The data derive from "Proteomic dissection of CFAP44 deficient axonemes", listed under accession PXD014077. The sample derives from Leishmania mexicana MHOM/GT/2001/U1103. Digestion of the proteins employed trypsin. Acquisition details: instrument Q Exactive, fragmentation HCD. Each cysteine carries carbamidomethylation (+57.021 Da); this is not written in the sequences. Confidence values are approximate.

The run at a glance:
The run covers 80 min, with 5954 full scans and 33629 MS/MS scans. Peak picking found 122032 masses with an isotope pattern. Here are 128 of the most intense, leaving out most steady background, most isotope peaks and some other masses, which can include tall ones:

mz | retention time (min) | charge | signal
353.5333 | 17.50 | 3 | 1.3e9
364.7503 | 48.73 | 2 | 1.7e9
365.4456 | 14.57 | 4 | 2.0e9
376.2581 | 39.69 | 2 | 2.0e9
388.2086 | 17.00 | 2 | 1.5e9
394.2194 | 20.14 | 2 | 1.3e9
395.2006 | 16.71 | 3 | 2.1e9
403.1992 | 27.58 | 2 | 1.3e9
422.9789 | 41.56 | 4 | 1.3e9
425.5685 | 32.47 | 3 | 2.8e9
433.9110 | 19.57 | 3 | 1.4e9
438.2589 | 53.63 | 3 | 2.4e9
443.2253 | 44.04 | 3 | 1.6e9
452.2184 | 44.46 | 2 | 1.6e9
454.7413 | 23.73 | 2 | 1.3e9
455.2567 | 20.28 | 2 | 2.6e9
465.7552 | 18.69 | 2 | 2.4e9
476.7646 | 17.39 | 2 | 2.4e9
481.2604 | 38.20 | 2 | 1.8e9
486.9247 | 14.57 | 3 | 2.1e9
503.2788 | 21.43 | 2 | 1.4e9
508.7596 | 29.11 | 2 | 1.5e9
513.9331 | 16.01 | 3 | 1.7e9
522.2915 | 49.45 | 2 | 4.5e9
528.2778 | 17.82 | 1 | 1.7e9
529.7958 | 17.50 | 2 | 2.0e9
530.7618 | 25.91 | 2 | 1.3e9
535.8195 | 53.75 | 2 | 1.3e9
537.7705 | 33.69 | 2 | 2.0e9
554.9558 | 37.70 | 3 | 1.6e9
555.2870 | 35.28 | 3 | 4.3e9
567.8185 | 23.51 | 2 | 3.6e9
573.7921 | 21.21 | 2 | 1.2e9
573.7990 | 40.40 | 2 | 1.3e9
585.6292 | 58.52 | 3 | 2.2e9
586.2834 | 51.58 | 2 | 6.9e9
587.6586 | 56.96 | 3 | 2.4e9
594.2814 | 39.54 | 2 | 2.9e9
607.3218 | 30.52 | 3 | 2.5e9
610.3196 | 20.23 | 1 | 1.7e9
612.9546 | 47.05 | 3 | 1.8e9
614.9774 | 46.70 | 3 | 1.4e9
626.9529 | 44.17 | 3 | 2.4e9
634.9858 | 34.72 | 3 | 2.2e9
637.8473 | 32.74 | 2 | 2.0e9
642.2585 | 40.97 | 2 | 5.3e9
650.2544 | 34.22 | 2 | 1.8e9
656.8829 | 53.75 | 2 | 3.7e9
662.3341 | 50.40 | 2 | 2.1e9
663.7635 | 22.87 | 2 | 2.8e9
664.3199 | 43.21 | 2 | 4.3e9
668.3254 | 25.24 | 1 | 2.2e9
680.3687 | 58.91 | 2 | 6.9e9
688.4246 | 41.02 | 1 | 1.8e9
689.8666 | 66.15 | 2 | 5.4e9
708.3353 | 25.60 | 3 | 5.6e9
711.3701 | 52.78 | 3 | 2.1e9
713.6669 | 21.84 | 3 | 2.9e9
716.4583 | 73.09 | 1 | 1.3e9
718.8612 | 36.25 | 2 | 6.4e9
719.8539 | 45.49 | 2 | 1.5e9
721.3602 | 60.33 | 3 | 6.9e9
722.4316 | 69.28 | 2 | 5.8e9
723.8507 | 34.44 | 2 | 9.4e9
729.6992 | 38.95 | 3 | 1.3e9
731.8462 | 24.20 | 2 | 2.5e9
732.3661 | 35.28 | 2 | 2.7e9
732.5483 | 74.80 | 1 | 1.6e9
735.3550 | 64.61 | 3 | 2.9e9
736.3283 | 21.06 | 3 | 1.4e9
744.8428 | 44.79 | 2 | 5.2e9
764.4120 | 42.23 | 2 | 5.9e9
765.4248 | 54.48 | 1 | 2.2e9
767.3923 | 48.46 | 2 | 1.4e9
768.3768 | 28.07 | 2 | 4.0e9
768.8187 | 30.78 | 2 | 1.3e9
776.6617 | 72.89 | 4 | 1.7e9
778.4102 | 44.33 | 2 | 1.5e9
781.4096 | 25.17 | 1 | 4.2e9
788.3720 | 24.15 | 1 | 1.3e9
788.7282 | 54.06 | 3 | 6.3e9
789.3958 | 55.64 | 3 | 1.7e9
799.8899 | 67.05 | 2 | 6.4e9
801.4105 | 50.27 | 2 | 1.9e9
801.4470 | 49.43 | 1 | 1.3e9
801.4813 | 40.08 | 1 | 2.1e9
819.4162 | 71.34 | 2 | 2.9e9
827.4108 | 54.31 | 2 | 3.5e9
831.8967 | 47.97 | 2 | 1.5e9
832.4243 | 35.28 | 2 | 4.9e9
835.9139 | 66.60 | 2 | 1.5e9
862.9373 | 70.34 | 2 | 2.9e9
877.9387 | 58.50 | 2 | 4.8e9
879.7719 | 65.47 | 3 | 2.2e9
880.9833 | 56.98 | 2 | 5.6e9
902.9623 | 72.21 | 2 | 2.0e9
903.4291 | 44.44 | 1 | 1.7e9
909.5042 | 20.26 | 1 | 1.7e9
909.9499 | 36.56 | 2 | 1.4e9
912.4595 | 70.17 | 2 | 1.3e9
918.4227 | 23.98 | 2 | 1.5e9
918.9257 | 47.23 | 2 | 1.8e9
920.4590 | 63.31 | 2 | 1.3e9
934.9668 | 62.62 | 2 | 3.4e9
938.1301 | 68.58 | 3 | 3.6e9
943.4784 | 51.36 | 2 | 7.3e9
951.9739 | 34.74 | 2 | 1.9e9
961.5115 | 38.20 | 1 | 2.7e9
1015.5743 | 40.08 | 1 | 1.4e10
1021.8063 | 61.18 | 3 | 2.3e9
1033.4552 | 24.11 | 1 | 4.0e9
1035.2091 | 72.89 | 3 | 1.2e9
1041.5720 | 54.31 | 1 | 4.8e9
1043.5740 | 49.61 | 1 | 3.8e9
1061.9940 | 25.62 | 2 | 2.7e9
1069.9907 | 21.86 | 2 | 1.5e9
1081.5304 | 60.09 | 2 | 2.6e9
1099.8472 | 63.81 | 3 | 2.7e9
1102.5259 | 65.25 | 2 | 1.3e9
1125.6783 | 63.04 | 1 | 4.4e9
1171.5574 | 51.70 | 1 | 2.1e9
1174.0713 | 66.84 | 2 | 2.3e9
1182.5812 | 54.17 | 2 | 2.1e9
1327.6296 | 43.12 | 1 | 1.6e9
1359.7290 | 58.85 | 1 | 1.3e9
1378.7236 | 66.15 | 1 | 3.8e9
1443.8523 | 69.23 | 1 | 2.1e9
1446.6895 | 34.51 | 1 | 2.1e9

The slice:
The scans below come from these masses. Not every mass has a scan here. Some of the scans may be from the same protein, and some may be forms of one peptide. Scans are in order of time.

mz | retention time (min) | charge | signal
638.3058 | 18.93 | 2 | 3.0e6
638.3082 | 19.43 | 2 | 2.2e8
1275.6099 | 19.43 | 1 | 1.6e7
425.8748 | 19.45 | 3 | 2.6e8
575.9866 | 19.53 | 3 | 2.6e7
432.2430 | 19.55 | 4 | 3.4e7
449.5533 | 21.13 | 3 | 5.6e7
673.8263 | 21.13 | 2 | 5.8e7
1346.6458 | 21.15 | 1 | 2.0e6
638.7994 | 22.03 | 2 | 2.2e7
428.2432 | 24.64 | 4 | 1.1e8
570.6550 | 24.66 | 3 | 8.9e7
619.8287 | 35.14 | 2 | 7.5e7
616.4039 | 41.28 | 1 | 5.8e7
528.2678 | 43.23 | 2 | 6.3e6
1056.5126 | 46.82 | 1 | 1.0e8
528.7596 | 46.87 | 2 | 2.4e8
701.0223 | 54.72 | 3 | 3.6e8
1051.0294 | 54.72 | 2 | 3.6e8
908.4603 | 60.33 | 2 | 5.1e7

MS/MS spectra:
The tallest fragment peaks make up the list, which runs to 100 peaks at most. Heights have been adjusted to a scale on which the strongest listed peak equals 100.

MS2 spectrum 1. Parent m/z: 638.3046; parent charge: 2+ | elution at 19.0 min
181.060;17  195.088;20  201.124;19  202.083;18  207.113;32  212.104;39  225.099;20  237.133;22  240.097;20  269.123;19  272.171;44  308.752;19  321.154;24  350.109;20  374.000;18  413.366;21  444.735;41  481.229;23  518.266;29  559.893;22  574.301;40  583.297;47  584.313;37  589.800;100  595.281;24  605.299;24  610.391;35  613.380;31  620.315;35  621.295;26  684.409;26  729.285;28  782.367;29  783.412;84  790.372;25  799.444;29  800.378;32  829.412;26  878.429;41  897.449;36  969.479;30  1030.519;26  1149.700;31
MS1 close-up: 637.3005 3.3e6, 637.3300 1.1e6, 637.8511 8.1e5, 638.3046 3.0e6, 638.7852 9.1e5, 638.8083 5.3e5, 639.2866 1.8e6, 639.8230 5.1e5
Fragment matches:
- y2 +PR, 272.171
- y5 +SSH, 583.297
- y7 +SL, 783.412
- y8 +N, 897.449
First choice: GSYANSLSSHPR (0.90)

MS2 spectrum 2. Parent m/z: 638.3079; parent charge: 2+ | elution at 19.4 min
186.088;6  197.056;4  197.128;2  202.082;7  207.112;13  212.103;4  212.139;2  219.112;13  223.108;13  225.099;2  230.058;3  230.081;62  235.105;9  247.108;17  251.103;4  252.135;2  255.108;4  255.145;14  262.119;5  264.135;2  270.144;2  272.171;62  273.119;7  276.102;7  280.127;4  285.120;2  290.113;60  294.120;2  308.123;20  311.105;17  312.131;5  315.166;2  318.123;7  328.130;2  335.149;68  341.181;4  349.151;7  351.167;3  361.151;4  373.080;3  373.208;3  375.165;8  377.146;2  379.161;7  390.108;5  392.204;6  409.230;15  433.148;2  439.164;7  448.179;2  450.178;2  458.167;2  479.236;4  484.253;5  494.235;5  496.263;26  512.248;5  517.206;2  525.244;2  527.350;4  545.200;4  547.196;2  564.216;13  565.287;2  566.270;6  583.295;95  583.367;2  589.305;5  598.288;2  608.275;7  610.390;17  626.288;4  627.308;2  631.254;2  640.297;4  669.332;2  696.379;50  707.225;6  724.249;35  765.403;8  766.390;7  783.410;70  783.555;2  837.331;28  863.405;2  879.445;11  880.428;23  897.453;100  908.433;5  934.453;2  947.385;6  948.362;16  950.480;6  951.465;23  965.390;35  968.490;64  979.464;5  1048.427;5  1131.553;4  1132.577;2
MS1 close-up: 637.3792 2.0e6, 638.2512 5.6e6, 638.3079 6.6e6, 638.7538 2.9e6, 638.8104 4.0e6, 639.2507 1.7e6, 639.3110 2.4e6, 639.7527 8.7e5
The same precursor as scan 1 and at about the same time. Recurring here: that scan's y2, y5, y7 and y8.
Fragment matches:
- y2 +PR, 272.171
- y3 +H, 409.230
- y4 +S, 496.263
- y5 +S, 583.295
- y6 +L, 696.379
- y7 +S, 783.410
- y8 +N, 897.453
- y9 +A, 968.490
- y10 +Y, 1131.553
- b3 +GSY, 308.123
- b4 +A, 379.161
- y2-NH3, 255.145
- y4-NH3, 479.236
- y5-H2O, 565.287
- y7-H2O, 765.403
- y7-NH3, 766.390
- y8-H2O, 879.445
- y8-NH3, 880.428
- y9-H2O, 950.480
- y9-NH3, 951.465
- b3-H2O, 290.113
- b4-H2O, 361.151
- a3, 280.127
- a4, 351.167
- int(AN), 186.088
- int(NS), 202.082
- int(YA-CO), 207.112
- int(SY-CO), 223.108
- int(SH), 225.099
- int(YA), 235.105
- int(SY), 251.103
- int(ANS-H2O), 255.108
- int(ANS), 273.119
- int(SSH-H2O), 294.120
- int(SSH), 312.131
- int(NSL), 315.166
- int(YAN), 349.151
First choice: GSYANSLSSHPR (0.99)
Probably mixed in: YM(ox)QLCNDCR [z=2] - b2 311.105, y2 335.149, b3 439.164, y3 450.178, y4 564.216, y5 724.249, y6 837.331, y7 965.390

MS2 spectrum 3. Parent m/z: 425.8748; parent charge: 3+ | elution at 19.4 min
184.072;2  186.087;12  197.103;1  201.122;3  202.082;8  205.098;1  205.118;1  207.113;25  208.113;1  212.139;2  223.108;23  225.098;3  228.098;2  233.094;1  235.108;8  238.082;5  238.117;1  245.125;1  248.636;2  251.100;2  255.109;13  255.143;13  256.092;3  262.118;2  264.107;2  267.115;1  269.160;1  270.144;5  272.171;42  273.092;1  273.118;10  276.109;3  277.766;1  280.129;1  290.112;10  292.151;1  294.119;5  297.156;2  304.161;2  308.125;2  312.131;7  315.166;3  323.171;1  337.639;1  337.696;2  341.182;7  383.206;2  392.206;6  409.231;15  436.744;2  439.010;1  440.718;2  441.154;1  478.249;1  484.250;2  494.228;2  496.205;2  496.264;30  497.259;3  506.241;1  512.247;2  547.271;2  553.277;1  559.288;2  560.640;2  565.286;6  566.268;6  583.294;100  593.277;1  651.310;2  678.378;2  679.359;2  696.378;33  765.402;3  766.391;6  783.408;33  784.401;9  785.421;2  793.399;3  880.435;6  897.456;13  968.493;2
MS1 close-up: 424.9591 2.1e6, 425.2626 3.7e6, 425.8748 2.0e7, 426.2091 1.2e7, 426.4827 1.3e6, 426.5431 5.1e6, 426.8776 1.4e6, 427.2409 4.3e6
The same neutral mass as scan 2, at another charge and at about the same time. The peaks in common include that scan's y2, y3, y4, y5, y6, y7, y8 and y9.
Fragment matches:
- y2 +PR, 272.171
- y3 +H, 409.231
- y3++, 205.118
- y4 +S, 496.264
- y4++, 248.636
- y5 +S, 583.294
- y5++, 292.151
- y6 +L, 696.378
- y7 +S, 783.408
- y7++, 392.206
- y8 +N, 897.456
- y9 +A, 968.493
- b3 +GSY, 308.125
- y2-NH3, 255.143
- y4-H2O, 478.249
- y5-H2O, 565.286
- y5-NH3, 566.268
- y6-NH3, 679.359
- y7-H2O, 765.402
- y7-NH3, 766.391
- y7-H2O++, 383.206
- y8-NH3, 880.435
- y8-NH3++, 440.718
- b3-H2O, 290.112
- a3, 280.129
- int(NS-H2O), 184.072
- int(AN), 186.087
- int(SH-CO), 197.103
- int(SL), 201.122
- int(NS), 202.082
- int(YA-CO), 207.113
- int(SY-CO), 223.108
- int(SH), 225.098
- int(SY-H2O), 233.094
- int(YA), 235.108
- int(SY), 251.100
- int(ANS-H2O), 255.109
- int(ANS), 273.118
- int(SSH-H2O), 294.119
- int(NSL-H2O), 297.156
- int(SSH), 312.131
- int(NSL), 315.166
First choice: GSYANSLSSHPR (0.99)

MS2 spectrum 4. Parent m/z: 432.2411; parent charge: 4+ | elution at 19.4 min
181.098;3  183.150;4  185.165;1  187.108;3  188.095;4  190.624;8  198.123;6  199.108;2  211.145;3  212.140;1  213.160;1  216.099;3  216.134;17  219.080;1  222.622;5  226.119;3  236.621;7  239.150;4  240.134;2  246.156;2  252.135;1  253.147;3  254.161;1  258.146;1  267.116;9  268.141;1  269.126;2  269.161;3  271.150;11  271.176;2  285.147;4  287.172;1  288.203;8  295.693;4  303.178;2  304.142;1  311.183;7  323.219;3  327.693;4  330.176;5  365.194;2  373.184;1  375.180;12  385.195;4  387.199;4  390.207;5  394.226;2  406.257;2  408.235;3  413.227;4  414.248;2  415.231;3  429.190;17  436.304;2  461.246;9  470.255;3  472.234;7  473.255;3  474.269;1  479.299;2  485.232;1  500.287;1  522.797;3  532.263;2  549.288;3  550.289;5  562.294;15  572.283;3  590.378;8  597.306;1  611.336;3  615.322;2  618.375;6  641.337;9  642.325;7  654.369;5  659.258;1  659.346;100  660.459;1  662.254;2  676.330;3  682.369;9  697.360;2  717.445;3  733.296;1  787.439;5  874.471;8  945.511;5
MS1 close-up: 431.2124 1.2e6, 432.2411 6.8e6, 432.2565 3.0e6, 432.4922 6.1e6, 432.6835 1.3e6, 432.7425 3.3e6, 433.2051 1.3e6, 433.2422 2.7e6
Fragment matches:
- y2 +QR, 303.178
- y3 +S, 390.207
- y4 +A, 461.246
- y5 +T, 562.294
- y6 +P, 659.346
- y6++, 330.176
- y7 +K, 787.439
- y7++, 394.226
- y8 +S, 874.471
- y9 +A, 945.511
- y9++, 473.255
- y10++ +V, 522.797
- b2 +AM(ox), 219.080
- b3 +R, 375.180
- b3++, 188.095
- b4 +P, 472.234
- b4++, 236.621
- b5++ +P, 285.147
- b6 +L, 682.369
- b9++ +VAS, 470.255
- y3-NH3, 373.184
- y6-H2O, 641.337
- y6-NH3, 642.325
- b3-CH4SO, 311.183
- b4-CH4SO, 408.235
- b6-CH4SO, 618.375
- b7-CH4SO, 717.445
- int(PT-H2O), 181.098
- int(PL-CO), 183.150
- int(LV-CO), 185.165
- int(SK-H2O), 198.123
- int(PT), 199.108
- int(PL), 211.145
- int(LV), 213.160
- int(SQ), 216.099
- int(SK), 216.134
- int(VAS-H2O), 240.134
- int(RP), 254.161
- int(VAS), 258.146
- int(ASK-H2O), 269.161
- int(ASK), 287.172
- int(M(ox)R), 304.142
- int(PTASQ), 485.232
First choice: AM(ox)RPPLVASKPTASQR (0.99)

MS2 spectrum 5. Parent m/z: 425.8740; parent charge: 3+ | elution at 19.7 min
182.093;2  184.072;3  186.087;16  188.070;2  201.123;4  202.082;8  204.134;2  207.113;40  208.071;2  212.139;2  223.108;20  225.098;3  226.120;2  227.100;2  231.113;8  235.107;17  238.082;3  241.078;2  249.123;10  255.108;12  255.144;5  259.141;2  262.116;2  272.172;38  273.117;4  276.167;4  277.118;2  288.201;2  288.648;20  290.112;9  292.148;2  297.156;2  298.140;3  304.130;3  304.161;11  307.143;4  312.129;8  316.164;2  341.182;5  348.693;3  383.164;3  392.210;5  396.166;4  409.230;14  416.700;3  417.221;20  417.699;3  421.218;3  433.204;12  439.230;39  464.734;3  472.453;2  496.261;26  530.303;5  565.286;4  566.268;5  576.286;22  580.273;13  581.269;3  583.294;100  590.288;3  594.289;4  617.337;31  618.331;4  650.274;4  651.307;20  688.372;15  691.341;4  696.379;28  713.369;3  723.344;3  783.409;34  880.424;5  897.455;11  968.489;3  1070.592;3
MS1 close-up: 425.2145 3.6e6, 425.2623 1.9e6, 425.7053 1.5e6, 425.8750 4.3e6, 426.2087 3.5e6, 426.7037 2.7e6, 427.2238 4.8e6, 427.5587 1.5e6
The same neutral mass as scan 2, in a different charge state and at about the same time. The peaks in common include scan 2's y2, y3, y4, y5, y6, y7, y8 and y9.
Fragment matches:
- y2 +PR, 272.172
- y3 +H, 409.230
- y4 +S, 496.261
- y5 +S, 583.294
- y5++, 292.148
- y6 +L, 696.379
- y6++, 348.693
- y7 +S, 783.409
- y7++, 392.210
- y8 +N, 897.455
- y9 +A, 968.489
- y2-NH3, 255.144
- y5-H2O, 565.286
- y5-NH3, 566.268
- y8-NH3, 880.424
- b3-H2O, 290.112
- int(ANS-H2O), 255.108
- int(ANS), 273.117
- int(SSH), 312.129
First choice: GSYANSLSSHPR (0.99)

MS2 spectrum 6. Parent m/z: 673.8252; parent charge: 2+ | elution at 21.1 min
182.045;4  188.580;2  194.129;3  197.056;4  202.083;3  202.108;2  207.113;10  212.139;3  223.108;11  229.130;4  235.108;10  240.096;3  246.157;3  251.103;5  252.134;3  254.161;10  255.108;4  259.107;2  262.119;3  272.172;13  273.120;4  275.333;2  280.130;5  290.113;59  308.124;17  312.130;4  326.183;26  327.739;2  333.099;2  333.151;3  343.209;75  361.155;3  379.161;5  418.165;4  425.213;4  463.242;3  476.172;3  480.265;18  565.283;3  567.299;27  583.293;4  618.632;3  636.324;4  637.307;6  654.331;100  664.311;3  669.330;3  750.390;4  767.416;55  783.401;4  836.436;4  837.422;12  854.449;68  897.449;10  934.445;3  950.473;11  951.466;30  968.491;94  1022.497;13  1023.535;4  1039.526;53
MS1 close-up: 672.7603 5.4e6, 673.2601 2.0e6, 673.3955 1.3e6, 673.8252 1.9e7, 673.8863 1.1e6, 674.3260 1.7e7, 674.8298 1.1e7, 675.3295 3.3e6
Against scan 3, this peptide measures about 71.03 Da heavier. The peaks in common include that scan's b3. Moved by the same mass: scan 3's y2 to 343.209 (y3 here), y3 to 480.265 (y4 here), y4 to 567.299 (y5 here), y5 to 654.331 (y6 here), y6 to 767.416 (y7 here).
Fragment matches:
- y2 +RA, 246.157
- y3 +P, 343.209
- y4 +H, 480.265
- y5 +S, 567.299
- y6 +S, 654.331
- y7 +L, 767.416
- y8 +S, 854.449
- y9 +N, 968.491
- y10 +A, 1039.526
- b3 +GSY, 308.124
- b4 +A, 379.161
- y2-NH3, 229.130
- y3-NH3, 326.183
- y4-NH3, 463.242
- y6-H2O, 636.324
- y6-NH3, 637.307
- y7-NH3, 750.390
- y8-H2O, 836.436
- y8-NH3, 837.422
- y9-H2O, 950.473
- y9-NH3, 951.466
- y10-NH3, 1022.497
- b3-H2O, 290.113
- b4-H2O, 361.155
- a3, 280.130
- int(NS), 202.083
- int(YA-CO), 207.113
- int(SY-CO), 223.108
- int(YA), 235.108
- int(SY), 251.103
- int(PR), 254.161
- int(ANS-H2O), 255.108
- int(ANS), 273.120
- int(SSH), 312.130
- int(LSSH), 425.213
First choice: GSYANSLSSHPRA (0.99)

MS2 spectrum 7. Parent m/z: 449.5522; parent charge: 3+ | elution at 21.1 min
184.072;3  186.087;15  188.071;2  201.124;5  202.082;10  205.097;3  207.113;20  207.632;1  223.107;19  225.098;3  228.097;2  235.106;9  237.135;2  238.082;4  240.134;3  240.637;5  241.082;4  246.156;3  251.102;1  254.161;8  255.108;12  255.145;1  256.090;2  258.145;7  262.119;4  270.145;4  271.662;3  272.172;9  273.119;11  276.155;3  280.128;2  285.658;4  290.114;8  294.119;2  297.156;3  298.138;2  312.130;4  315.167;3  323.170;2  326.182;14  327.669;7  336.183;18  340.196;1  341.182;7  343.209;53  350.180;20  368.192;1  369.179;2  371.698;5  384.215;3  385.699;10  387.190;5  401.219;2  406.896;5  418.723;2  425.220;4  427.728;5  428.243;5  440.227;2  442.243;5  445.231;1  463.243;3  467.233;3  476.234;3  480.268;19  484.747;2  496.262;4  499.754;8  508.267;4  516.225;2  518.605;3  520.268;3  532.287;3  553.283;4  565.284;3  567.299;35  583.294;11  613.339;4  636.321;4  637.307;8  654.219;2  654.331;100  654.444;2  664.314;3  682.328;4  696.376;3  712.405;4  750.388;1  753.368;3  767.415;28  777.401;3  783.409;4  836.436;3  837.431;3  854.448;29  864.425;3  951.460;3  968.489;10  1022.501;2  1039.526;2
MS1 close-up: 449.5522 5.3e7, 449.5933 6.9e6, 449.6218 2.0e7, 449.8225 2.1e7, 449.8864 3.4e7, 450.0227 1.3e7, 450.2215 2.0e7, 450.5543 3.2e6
The same neutral mass as scan 6, at another charge and at about the same time. Recurring here: scan 6's y3, y4, y5, y6, y7, y8, y9 and y10.
Fragment matches:
- y2 +RA, 246.156
- y3 +P, 343.209
- y4 +H, 480.268
- y4++, 240.637
- y5 +S, 567.299
- y6 +S, 654.331
- y6++, 327.669
- y7 +L, 767.415
- y7++, 384.215
- y8 +S, 854.448
- y8++, 427.728
- y9 +N, 968.489
- y9++, 484.747
- y10 +A, 1039.526
- y10++, 520.268
- y3-NH3, 326.182
- y4-NH3, 463.243
- y6-H2O, 636.321
- y6-NH3, 637.307
- y7-NH3, 750.388
- y8-H2O, 836.436
- y8-H2O++, 418.723
- y9-NH3, 951.460
- y9-NH3++, 476.234
- y10-NH3, 1022.501
- b3-H2O, 290.114
- a3, 280.128
- int(NS-H2O), 184.072
- int(AN), 186.087
- int(SL), 201.124
- int(NS), 202.082
- int(YA-CO), 207.113
- int(SY-CO), 223.107
- int(SH), 225.098
- int(YA), 235.106
- int(SY), 251.102
- int(PR), 254.161
- int(ANS-H2O), 255.108
- int(ANS), 273.119
- int(SSH-H2O), 294.119
- int(NSL-H2O), 297.156
- int(SSH), 312.130
- int(NSL), 315.167
First choice: GSYANSLSSHPRA (0.99)

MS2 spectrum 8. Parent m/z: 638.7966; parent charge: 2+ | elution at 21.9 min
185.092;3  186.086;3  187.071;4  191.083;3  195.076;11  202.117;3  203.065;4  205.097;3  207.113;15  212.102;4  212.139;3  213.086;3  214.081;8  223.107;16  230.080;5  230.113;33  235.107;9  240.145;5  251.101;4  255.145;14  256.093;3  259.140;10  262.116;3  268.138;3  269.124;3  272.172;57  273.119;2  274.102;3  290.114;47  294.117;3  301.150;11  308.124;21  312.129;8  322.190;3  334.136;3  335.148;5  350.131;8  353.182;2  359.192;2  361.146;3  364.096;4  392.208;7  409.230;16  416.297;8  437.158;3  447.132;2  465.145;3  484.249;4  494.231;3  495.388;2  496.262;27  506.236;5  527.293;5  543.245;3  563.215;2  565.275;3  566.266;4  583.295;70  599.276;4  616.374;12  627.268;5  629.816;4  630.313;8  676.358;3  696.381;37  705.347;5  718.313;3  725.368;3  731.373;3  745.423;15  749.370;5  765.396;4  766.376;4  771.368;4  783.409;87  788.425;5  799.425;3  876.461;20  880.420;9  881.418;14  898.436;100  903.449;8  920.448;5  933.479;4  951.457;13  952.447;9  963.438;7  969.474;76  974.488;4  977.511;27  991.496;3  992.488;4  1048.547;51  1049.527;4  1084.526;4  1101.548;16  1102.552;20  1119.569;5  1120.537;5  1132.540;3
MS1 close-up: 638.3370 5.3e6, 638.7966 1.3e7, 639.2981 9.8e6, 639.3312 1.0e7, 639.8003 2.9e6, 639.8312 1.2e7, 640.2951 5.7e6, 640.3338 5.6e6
Against scan 3, this peptide measures about 0.98 Da heavier. Recurring here: scan 3's b3, y2, y3, y4, y5, y6, y7 and y7++. Moved by the same mass: scan 3's y8 to 898.436, y9 to 969.474.
Fragment matches:
- y2 +PR, 272.172
- y3 +H, 409.230
- y4 +S, 496.262
- y5 +S, 583.295
- y6 +L, 696.381
- y7 +S, 783.409
- y7++, 392.208
- y8 +N(deam), 898.436
- y9 +A, 969.474
- y10 +Y, 1132.540
- b3 +GSY, 308.124
- y2-NH3, 255.145
- y5-NH3, 566.266
- y7-H2O, 765.396
- y7-NH3, 766.376
- y8-H2O, 880.420
- y8-NH3, 881.418
- y9-H2O, 951.457
- y9-NH3, 952.447
- b3-H2O, 290.114
- b6-H2O, 563.215
- int(AN(deam)), 187.071
- int(N(deam)S), 203.065
- int(YA-CO), 207.113
- int(SY-CO), 223.107
- int(YA), 235.107
- int(SY), 251.101
- int(AN(deam)S-H2O), 256.093
- int(AN(deam)S), 274.102
- int(SSH-H2O), 294.117
- int(SSH), 312.129
First choice: GSYAN(deam)SLSSHPR (0.99)

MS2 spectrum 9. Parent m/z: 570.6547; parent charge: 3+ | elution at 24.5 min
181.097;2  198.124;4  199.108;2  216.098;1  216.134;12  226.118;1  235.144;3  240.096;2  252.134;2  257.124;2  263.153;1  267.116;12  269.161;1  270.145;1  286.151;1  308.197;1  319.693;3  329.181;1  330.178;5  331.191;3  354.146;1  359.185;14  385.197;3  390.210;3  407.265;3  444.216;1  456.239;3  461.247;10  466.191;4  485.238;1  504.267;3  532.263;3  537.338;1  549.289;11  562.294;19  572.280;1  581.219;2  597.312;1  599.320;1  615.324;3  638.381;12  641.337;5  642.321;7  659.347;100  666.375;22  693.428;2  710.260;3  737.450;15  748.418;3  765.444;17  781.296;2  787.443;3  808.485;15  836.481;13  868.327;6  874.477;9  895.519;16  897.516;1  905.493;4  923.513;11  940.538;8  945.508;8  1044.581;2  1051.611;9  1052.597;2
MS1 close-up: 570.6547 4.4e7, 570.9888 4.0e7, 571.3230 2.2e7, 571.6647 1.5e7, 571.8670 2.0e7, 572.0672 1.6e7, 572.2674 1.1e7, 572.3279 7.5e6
Compared with scan 4, the neutral mass is about 15.99 Da lighter. The peaks in common include scan 4's y3, y4, y5, y6, y6++, y7, y8 and y9. Shifted by that mass: scan 4's b3 to 359.185, b4 to 456.239, b6 to 666.375.
Fragment matches:
- y3 +SQR, 390.210
- y4 +A, 461.247
- y5 +T, 562.294
- y6 +P, 659.347
- y6++, 330.178
- y7 +K, 787.443
- y8 +S, 874.477
- y9 +A, 945.508
- y10 +V, 1044.581
- b3 +AMR, 359.185
- b4 +P, 456.239
- b6 +PL, 666.375
- b7 +V, 765.444
- b8 +A, 836.481
- b9 +S, 923.513
- b10 +K, 1051.611
- y2-NH3, 286.151
- y4-NH3, 444.216
- y6-H2O, 641.337
- y6-NH3, 642.321
- b7-NH3, 748.418
- a3, 331.191
- a6, 638.381
- a7, 737.450
- a8, 808.485
- a9, 895.519
- int(PT-H2O), 181.097
- int(SK-H2O), 198.124
- int(PT), 199.108
- int(SQ), 216.098
- int(SK), 216.134
- int(PTA-H2O), 252.134
- int(PTA), 270.145
- int(PPL), 308.197
- int(PPLV), 407.265
- int(PTASQ), 485.238
First choice: AMRPPLVASKPTASQR (0.99)

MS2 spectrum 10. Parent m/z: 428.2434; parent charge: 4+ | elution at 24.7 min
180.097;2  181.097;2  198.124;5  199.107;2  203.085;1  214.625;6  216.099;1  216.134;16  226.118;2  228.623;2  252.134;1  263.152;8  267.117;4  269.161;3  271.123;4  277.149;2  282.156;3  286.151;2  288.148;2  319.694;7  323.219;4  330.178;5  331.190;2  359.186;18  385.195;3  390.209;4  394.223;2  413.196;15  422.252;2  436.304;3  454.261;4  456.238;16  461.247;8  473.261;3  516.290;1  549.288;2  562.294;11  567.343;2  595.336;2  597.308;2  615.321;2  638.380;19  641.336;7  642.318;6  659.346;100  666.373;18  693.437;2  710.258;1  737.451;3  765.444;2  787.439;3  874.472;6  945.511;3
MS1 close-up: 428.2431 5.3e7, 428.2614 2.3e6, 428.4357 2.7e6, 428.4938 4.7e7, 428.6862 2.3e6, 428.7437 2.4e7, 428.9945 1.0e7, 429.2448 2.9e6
The same neutral mass as scan 9, at another charge and at about the same time. Shared peaks include scan 9's y3, y4, y5, y6, y6++, y7, y8 and y9.
Fragment matches:
- y3 +SQR, 390.209
- y4 +A, 461.247
- y5 +T, 562.294
- y6 +P, 659.346
- y6++, 330.178
- y7 +K, 787.439
- y7++, 394.223
- y7+++, 263.152
- y8 +S, 874.472
- y9 +A, 945.511
- y9++, 473.261
- b2 +AM, 203.085
- b3 +R, 359.186
- b3++, 180.097
- b4 +P, 456.238
- b4++, 228.623
- b5++ +P, 277.149
- b6 +L, 666.373
- b7 +V, 765.444
- y2-NH3, 286.151
- y6-H2O, 641.336
- y6-NH3, 642.318
- a3, 331.190
- a6, 638.380
- a7, 737.451
- int(PT-H2O), 181.097
- int(SK-H2O), 198.124
- int(PT), 199.107
- int(SQ), 216.099
- int(SK), 216.134
- int(MR), 288.148
First choice: AMRPPLVASKPTASQR (0.99)

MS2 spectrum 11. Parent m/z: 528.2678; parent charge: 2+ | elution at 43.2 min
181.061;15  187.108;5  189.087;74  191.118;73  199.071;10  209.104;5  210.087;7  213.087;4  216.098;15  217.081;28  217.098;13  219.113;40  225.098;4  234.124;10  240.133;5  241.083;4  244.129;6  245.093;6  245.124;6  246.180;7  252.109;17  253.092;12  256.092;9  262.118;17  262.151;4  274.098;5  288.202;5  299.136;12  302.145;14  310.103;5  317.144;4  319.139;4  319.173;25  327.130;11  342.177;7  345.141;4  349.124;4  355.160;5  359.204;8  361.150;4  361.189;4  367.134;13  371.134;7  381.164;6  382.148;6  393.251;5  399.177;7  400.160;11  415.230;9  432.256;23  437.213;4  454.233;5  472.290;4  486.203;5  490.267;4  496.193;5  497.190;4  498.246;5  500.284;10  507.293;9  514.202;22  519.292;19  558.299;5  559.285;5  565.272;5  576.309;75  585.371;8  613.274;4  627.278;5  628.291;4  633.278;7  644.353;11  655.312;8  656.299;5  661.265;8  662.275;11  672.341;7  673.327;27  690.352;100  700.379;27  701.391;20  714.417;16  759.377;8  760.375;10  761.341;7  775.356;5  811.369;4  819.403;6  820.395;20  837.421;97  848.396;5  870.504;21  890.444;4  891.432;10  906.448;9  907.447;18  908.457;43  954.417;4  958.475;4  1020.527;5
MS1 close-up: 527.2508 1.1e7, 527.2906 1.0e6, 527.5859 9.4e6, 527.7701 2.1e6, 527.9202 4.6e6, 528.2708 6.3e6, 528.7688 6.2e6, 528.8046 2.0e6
Fragment matches:
- y2 +SR, 262.151
- y3 +G, 319.173
- y4 +L, 432.256
- y5 +S, 519.292
- y6 +G, 576.309
- y7 +N, 690.352
- y8 +F, 837.421
- y9 +A, 908.457
- b2 +FA, 219.113
- y2-NH3, 245.124
- y3-NH3, 302.145
- y4-NH3, 415.230
- y6-H2O, 558.299
- y6-NH3, 559.285
- y7-H2O, 672.341
- y7-NH3, 673.327
- y8-H2O, 819.403
- y8-NH3, 820.395
- y9-H2O, 890.444
- y9-NH3, 891.432
- a2, 191.118
- int(FN-CO), 234.124
- int(FN), 262.118
- int(FNG), 319.139
First choice: FAFNGSLGSR (0.99)
Probably mixed in: SEESGAIFDHNFVK [z=3] - b2 217.081, y2 246.180, y3 393.251, y4 507.293, y5 644.353, y6 759.377, y7 906.448

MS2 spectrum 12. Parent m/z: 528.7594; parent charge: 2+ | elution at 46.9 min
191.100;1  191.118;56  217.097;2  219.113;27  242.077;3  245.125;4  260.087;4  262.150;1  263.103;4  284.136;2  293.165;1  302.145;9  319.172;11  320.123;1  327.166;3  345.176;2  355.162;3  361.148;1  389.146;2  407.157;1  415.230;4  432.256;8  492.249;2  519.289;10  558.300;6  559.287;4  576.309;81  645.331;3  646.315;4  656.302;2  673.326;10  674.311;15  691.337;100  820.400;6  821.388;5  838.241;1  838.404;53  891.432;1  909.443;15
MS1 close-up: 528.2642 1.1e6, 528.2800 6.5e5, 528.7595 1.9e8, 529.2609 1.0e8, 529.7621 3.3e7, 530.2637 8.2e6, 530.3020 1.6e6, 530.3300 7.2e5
Against scan 11, this peptide measures about 0.98 Da heavier. Shared peaks include that scan's b2, y2, y3, y4, y5 and y6. Moved by the same mass: scan 11's y7 to 691.337, y8 to 838.404, y9 to 909.443.
Fragment matches:
- y2 +SR, 262.150
- y3 +G, 319.172
- y4 +L, 432.256
- y5 +S, 519.289
- y6 +G, 576.309
- y7 +N(deam), 691.337
- y8 +F, 838.404
- y9 +A, 909.443
- b2 +FA, 219.113
- y2-NH3, 245.125
- y3-NH3, 302.145
- y4-NH3, 415.230
- y6-H2O, 558.300
- y6-NH3, 559.287
- y7-H2O, 673.326
- y7-NH3, 674.311
- y8-H2O, 820.400
- y9-H2O, 891.432
- a2, 191.118
- int(N(deam)GS-H2O), 242.077
- int(N(deam)GS), 260.087
- int(FN(deam)), 263.103
- int(FN(deam)G), 320.123
- int(SLGS), 345.176
- int(FN(deam)GS), 407.157
First choice: FAFN(deam)GSLGSR (0.99)

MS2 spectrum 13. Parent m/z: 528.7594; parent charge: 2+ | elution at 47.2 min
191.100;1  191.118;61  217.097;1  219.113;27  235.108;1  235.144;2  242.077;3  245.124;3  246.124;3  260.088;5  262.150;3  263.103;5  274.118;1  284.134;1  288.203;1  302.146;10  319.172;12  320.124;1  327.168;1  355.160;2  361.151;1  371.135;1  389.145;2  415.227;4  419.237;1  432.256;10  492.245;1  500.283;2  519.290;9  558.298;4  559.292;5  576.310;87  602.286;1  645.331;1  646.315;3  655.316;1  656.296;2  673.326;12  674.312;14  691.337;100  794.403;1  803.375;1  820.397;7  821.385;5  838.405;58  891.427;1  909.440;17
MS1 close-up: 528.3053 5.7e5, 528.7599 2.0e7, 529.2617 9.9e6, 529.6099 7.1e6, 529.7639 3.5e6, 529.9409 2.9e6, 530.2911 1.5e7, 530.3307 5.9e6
The same precursor as scan 12 and at about the same time. The peaks in common include that scan's y2, y3, y4, y5, y6, y7, y8 and y9.
Fragment matches:
- y2 +SR, 262.150
- y3 +G, 319.172
- y4 +L, 432.256
- y5 +S, 519.290
- y6 +G, 576.310
- y7 +N(deam), 691.337
- y8 +F, 838.405
- y9 +A, 909.440
- b2 +FA, 219.113
- y2-NH3, 245.124
- y3-NH3, 302.146
- y4-NH3, 415.227
- y6-H2O, 558.298
- y7-H2O, 673.326
- y7-NH3, 674.312
- y8-H2O, 820.397
- y8-NH3, 821.385
- y9-H2O, 891.427
- a2, 191.118
- int(FN(deam)-CO), 235.108
- int(N(deam)GS-H2O), 242.077
- int(N(deam)GS), 260.088
- int(FN(deam)), 263.103
- int(FN(deam)G), 320.124
First choice: FAFN(deam)GSLGSR (0.99)

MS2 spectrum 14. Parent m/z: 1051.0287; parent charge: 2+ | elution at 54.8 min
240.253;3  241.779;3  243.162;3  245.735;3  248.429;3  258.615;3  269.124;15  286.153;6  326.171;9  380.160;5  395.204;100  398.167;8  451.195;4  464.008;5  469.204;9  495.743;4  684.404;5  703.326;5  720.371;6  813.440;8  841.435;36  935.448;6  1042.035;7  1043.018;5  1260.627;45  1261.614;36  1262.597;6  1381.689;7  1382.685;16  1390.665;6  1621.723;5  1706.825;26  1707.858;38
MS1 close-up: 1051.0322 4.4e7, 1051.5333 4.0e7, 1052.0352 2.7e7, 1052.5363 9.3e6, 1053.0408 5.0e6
Fragment matches:
- y3 +YGR, 395.204
- y6 +PLD, 720.371
- y8 +TN, 935.448
- y11 +PVE, 1260.627
- b2 +ER, 286.153
- b7, 841.435
- b12, 1381.689
- b2-NH3, 269.124
- b3-NH3, 398.167
- b4-NH3, 469.204
- precursor-H2O++, 1042.035
- int(EPV), 326.171
First choice: EREALLEPVETNPLDYGR (0.90)

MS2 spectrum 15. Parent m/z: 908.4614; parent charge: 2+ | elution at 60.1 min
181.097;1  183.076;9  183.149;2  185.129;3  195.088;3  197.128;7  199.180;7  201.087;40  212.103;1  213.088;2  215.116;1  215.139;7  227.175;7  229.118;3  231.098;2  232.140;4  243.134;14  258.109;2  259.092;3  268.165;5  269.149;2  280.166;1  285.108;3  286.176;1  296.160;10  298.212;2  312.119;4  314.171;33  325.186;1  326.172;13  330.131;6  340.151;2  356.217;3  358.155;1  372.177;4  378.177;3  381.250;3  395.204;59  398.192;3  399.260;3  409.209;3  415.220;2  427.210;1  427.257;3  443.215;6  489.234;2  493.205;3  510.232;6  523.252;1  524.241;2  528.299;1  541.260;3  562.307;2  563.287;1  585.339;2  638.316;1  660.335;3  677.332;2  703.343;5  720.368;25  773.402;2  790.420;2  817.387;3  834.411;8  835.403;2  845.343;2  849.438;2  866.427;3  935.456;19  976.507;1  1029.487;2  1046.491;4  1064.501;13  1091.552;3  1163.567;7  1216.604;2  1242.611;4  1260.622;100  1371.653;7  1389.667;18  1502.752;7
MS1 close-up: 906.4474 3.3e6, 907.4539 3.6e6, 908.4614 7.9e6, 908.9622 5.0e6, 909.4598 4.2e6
Relative to scan 14, the neutral mass is about 285.13 Da lighter. Shared peaks include scan 14's y3, y6, y8 and y11.
Fragment matches:
- y2 +GR, 232.140
- y3 +Y, 395.204
- y4 +D, 510.232
- y6 +PL, 720.368
- y7 +N, 834.411
- y8 +T, 935.456
- y9 +E, 1064.501
- y10 +V, 1163.567
- y11 +P, 1260.622
- y12 +E, 1389.667
- y13 +L, 1502.752
- b2 +EA, 201.087
- b3 +L, 314.171
- b4 +L, 427.257
- y2-NH3, 215.116
- y3-NH3, 378.177
- y4-NH3, 493.205
- y6-NH3, 703.343
- y7-NH3, 817.387
- y9-H2O, 1046.491
- y9-NH3++, 524.241
- y11-H2O, 1242.611
- y12-H2O, 1371.653
- b2-H2O, 183.076
- b3-H2O, 296.160
- a3, 286.176
- a4, 399.260
- int(AL), 185.129
- int(PV), 197.128
- int(LL-CO), 199.180
- int(NP), 212.103
- int(ET-H2O), 213.088
- int(LE-CO), 215.139
- int(LL), 227.175
- int(VE), 229.118
- int(ET), 231.098
- int(LE), 243.134
- int(ALL), 298.212
- int(NPL), 325.186
- int(EPV), 326.172
- int(LLE), 356.217
- int(PLDY), 489.234
- int(PVETN), 541.260
- int(PVETNP), 638.316
First choice: EALLEPVETNPLDYGR (0.99)

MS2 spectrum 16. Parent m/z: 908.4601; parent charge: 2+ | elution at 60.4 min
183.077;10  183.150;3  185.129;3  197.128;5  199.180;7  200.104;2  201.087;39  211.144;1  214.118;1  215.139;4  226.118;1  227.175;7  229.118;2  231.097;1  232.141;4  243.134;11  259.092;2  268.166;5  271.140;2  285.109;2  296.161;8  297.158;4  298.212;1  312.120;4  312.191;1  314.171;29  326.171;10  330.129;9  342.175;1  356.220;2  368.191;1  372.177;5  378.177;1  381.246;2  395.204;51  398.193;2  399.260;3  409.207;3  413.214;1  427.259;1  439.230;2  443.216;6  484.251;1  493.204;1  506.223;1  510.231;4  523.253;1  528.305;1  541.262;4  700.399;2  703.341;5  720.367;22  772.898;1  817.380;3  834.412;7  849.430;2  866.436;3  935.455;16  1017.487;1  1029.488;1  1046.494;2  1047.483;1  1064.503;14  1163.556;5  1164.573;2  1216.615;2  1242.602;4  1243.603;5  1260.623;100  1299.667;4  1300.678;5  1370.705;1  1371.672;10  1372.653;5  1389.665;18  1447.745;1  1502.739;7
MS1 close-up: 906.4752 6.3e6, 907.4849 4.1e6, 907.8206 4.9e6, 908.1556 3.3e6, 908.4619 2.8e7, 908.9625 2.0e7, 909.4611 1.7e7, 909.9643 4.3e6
Same precursor as scan 15 and at about the same time. Recurring here: that scan's y4, y6, y7, y8, y9, y11, y12 and y13.
Fragment matches:
- y2 +GR, 232.141
- y3 +Y, 395.204
- y4 +D, 510.231
- y6 +PL, 720.367
- y7 +N, 834.412
- y8 +T, 935.455
- y9 +E, 1064.503
- y11 +PV, 1260.623
- y12 +E, 1389.665
- y13 +L, 1502.739
- b2 +EA, 201.087
- b3 +L, 314.171
- b4 +L, 427.259
- y3-NH3, 378.177
- y4-NH3, 493.204
- y6-NH3, 703.341
- y7-NH3, 817.380
- y9-H2O, 1046.494
- y9-NH3, 1047.483
- y11-H2O, 1242.602
- y11-NH3, 1243.603
- b2-H2O, 183.077
- b3-H2O, 296.161
- a4, 399.260
- int(PL-CO), 183.150
- int(AL), 185.129
- int(PV), 197.128
- int(LL-CO), 199.180
- int(PL), 211.144
- int(LE-CO), 215.139
- int(LL), 227.175
- int(VE), 229.118
- int(ET), 231.097
- int(LE), 243.134
- int(ALL), 298.212
- int(EPV), 326.171
- int(LLE), 356.220
- int(PVETN), 541.262
First choice: EALLEPVETNPLDYGR (0.99)

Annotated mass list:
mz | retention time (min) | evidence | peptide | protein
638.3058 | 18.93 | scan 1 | GSYANSLSSHPR | Uncharacterized protein (E9B483)
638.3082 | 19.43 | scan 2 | GSYANSLSSHPR | Uncharacterized protein (E9B483)
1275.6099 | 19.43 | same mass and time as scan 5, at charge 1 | GSYANSLSSHPR | Uncharacterized protein (E9B483)
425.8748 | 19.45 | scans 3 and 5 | GSYANSLSSHPR | Uncharacterized protein (E9B483)
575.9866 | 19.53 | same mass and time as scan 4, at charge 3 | AM(ox)RPPLVASKPTASQR | Uncharacterized protein (E9B483)
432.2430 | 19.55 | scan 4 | AM(ox)RPPLVASKPTASQR | Uncharacterized protein (E9B483)
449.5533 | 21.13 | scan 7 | GSYANSLSSHPRA | Uncharacterized protein (E9B483)
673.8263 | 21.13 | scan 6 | GSYANSLSSHPRA | Uncharacterized protein (E9B483)
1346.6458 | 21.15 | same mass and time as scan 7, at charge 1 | GSYANSLSSHPRA | Uncharacterized protein (E9B483)
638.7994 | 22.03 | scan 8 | GSYAN(deam)SLSSHPR | Uncharacterized protein (E9B483)
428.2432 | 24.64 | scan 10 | AMRPPLVASKPTASQR | Uncharacterized protein (E9B483)
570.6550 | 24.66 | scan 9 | AMRPPLVASKPTASQR | Uncharacterized protein (E9B483)
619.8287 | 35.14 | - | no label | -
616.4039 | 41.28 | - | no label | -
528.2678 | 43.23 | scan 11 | FAFNGSLGSR | Uncharacterized protein (E9B483)
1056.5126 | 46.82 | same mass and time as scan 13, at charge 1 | FAFN(deam)GSLGSR | Uncharacterized protein (E9B483)
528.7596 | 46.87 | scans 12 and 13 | FAFN(deam)GSLGSR | Uncharacterized protein (E9B483)
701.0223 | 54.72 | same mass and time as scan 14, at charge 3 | EREALLEPVETNPLDYGR | Uncharacterized protein (E9B483)
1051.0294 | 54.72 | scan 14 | EREALLEPVETNPLDYGR | Uncharacterized protein (E9B483)
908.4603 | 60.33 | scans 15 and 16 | EALLEPVETNPLDYGR | Uncharacterized protein (E9B483)

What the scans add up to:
- Scans 1, 2, 3, 4, 5, 6, 7, 8, 9, 10, 11, 12, 13, 14, 15 and 16: 6 peptides of Uncharacterized protein (LMXM_32_2440, E9B483). These scans cover residues 350-405 of its 502 residues.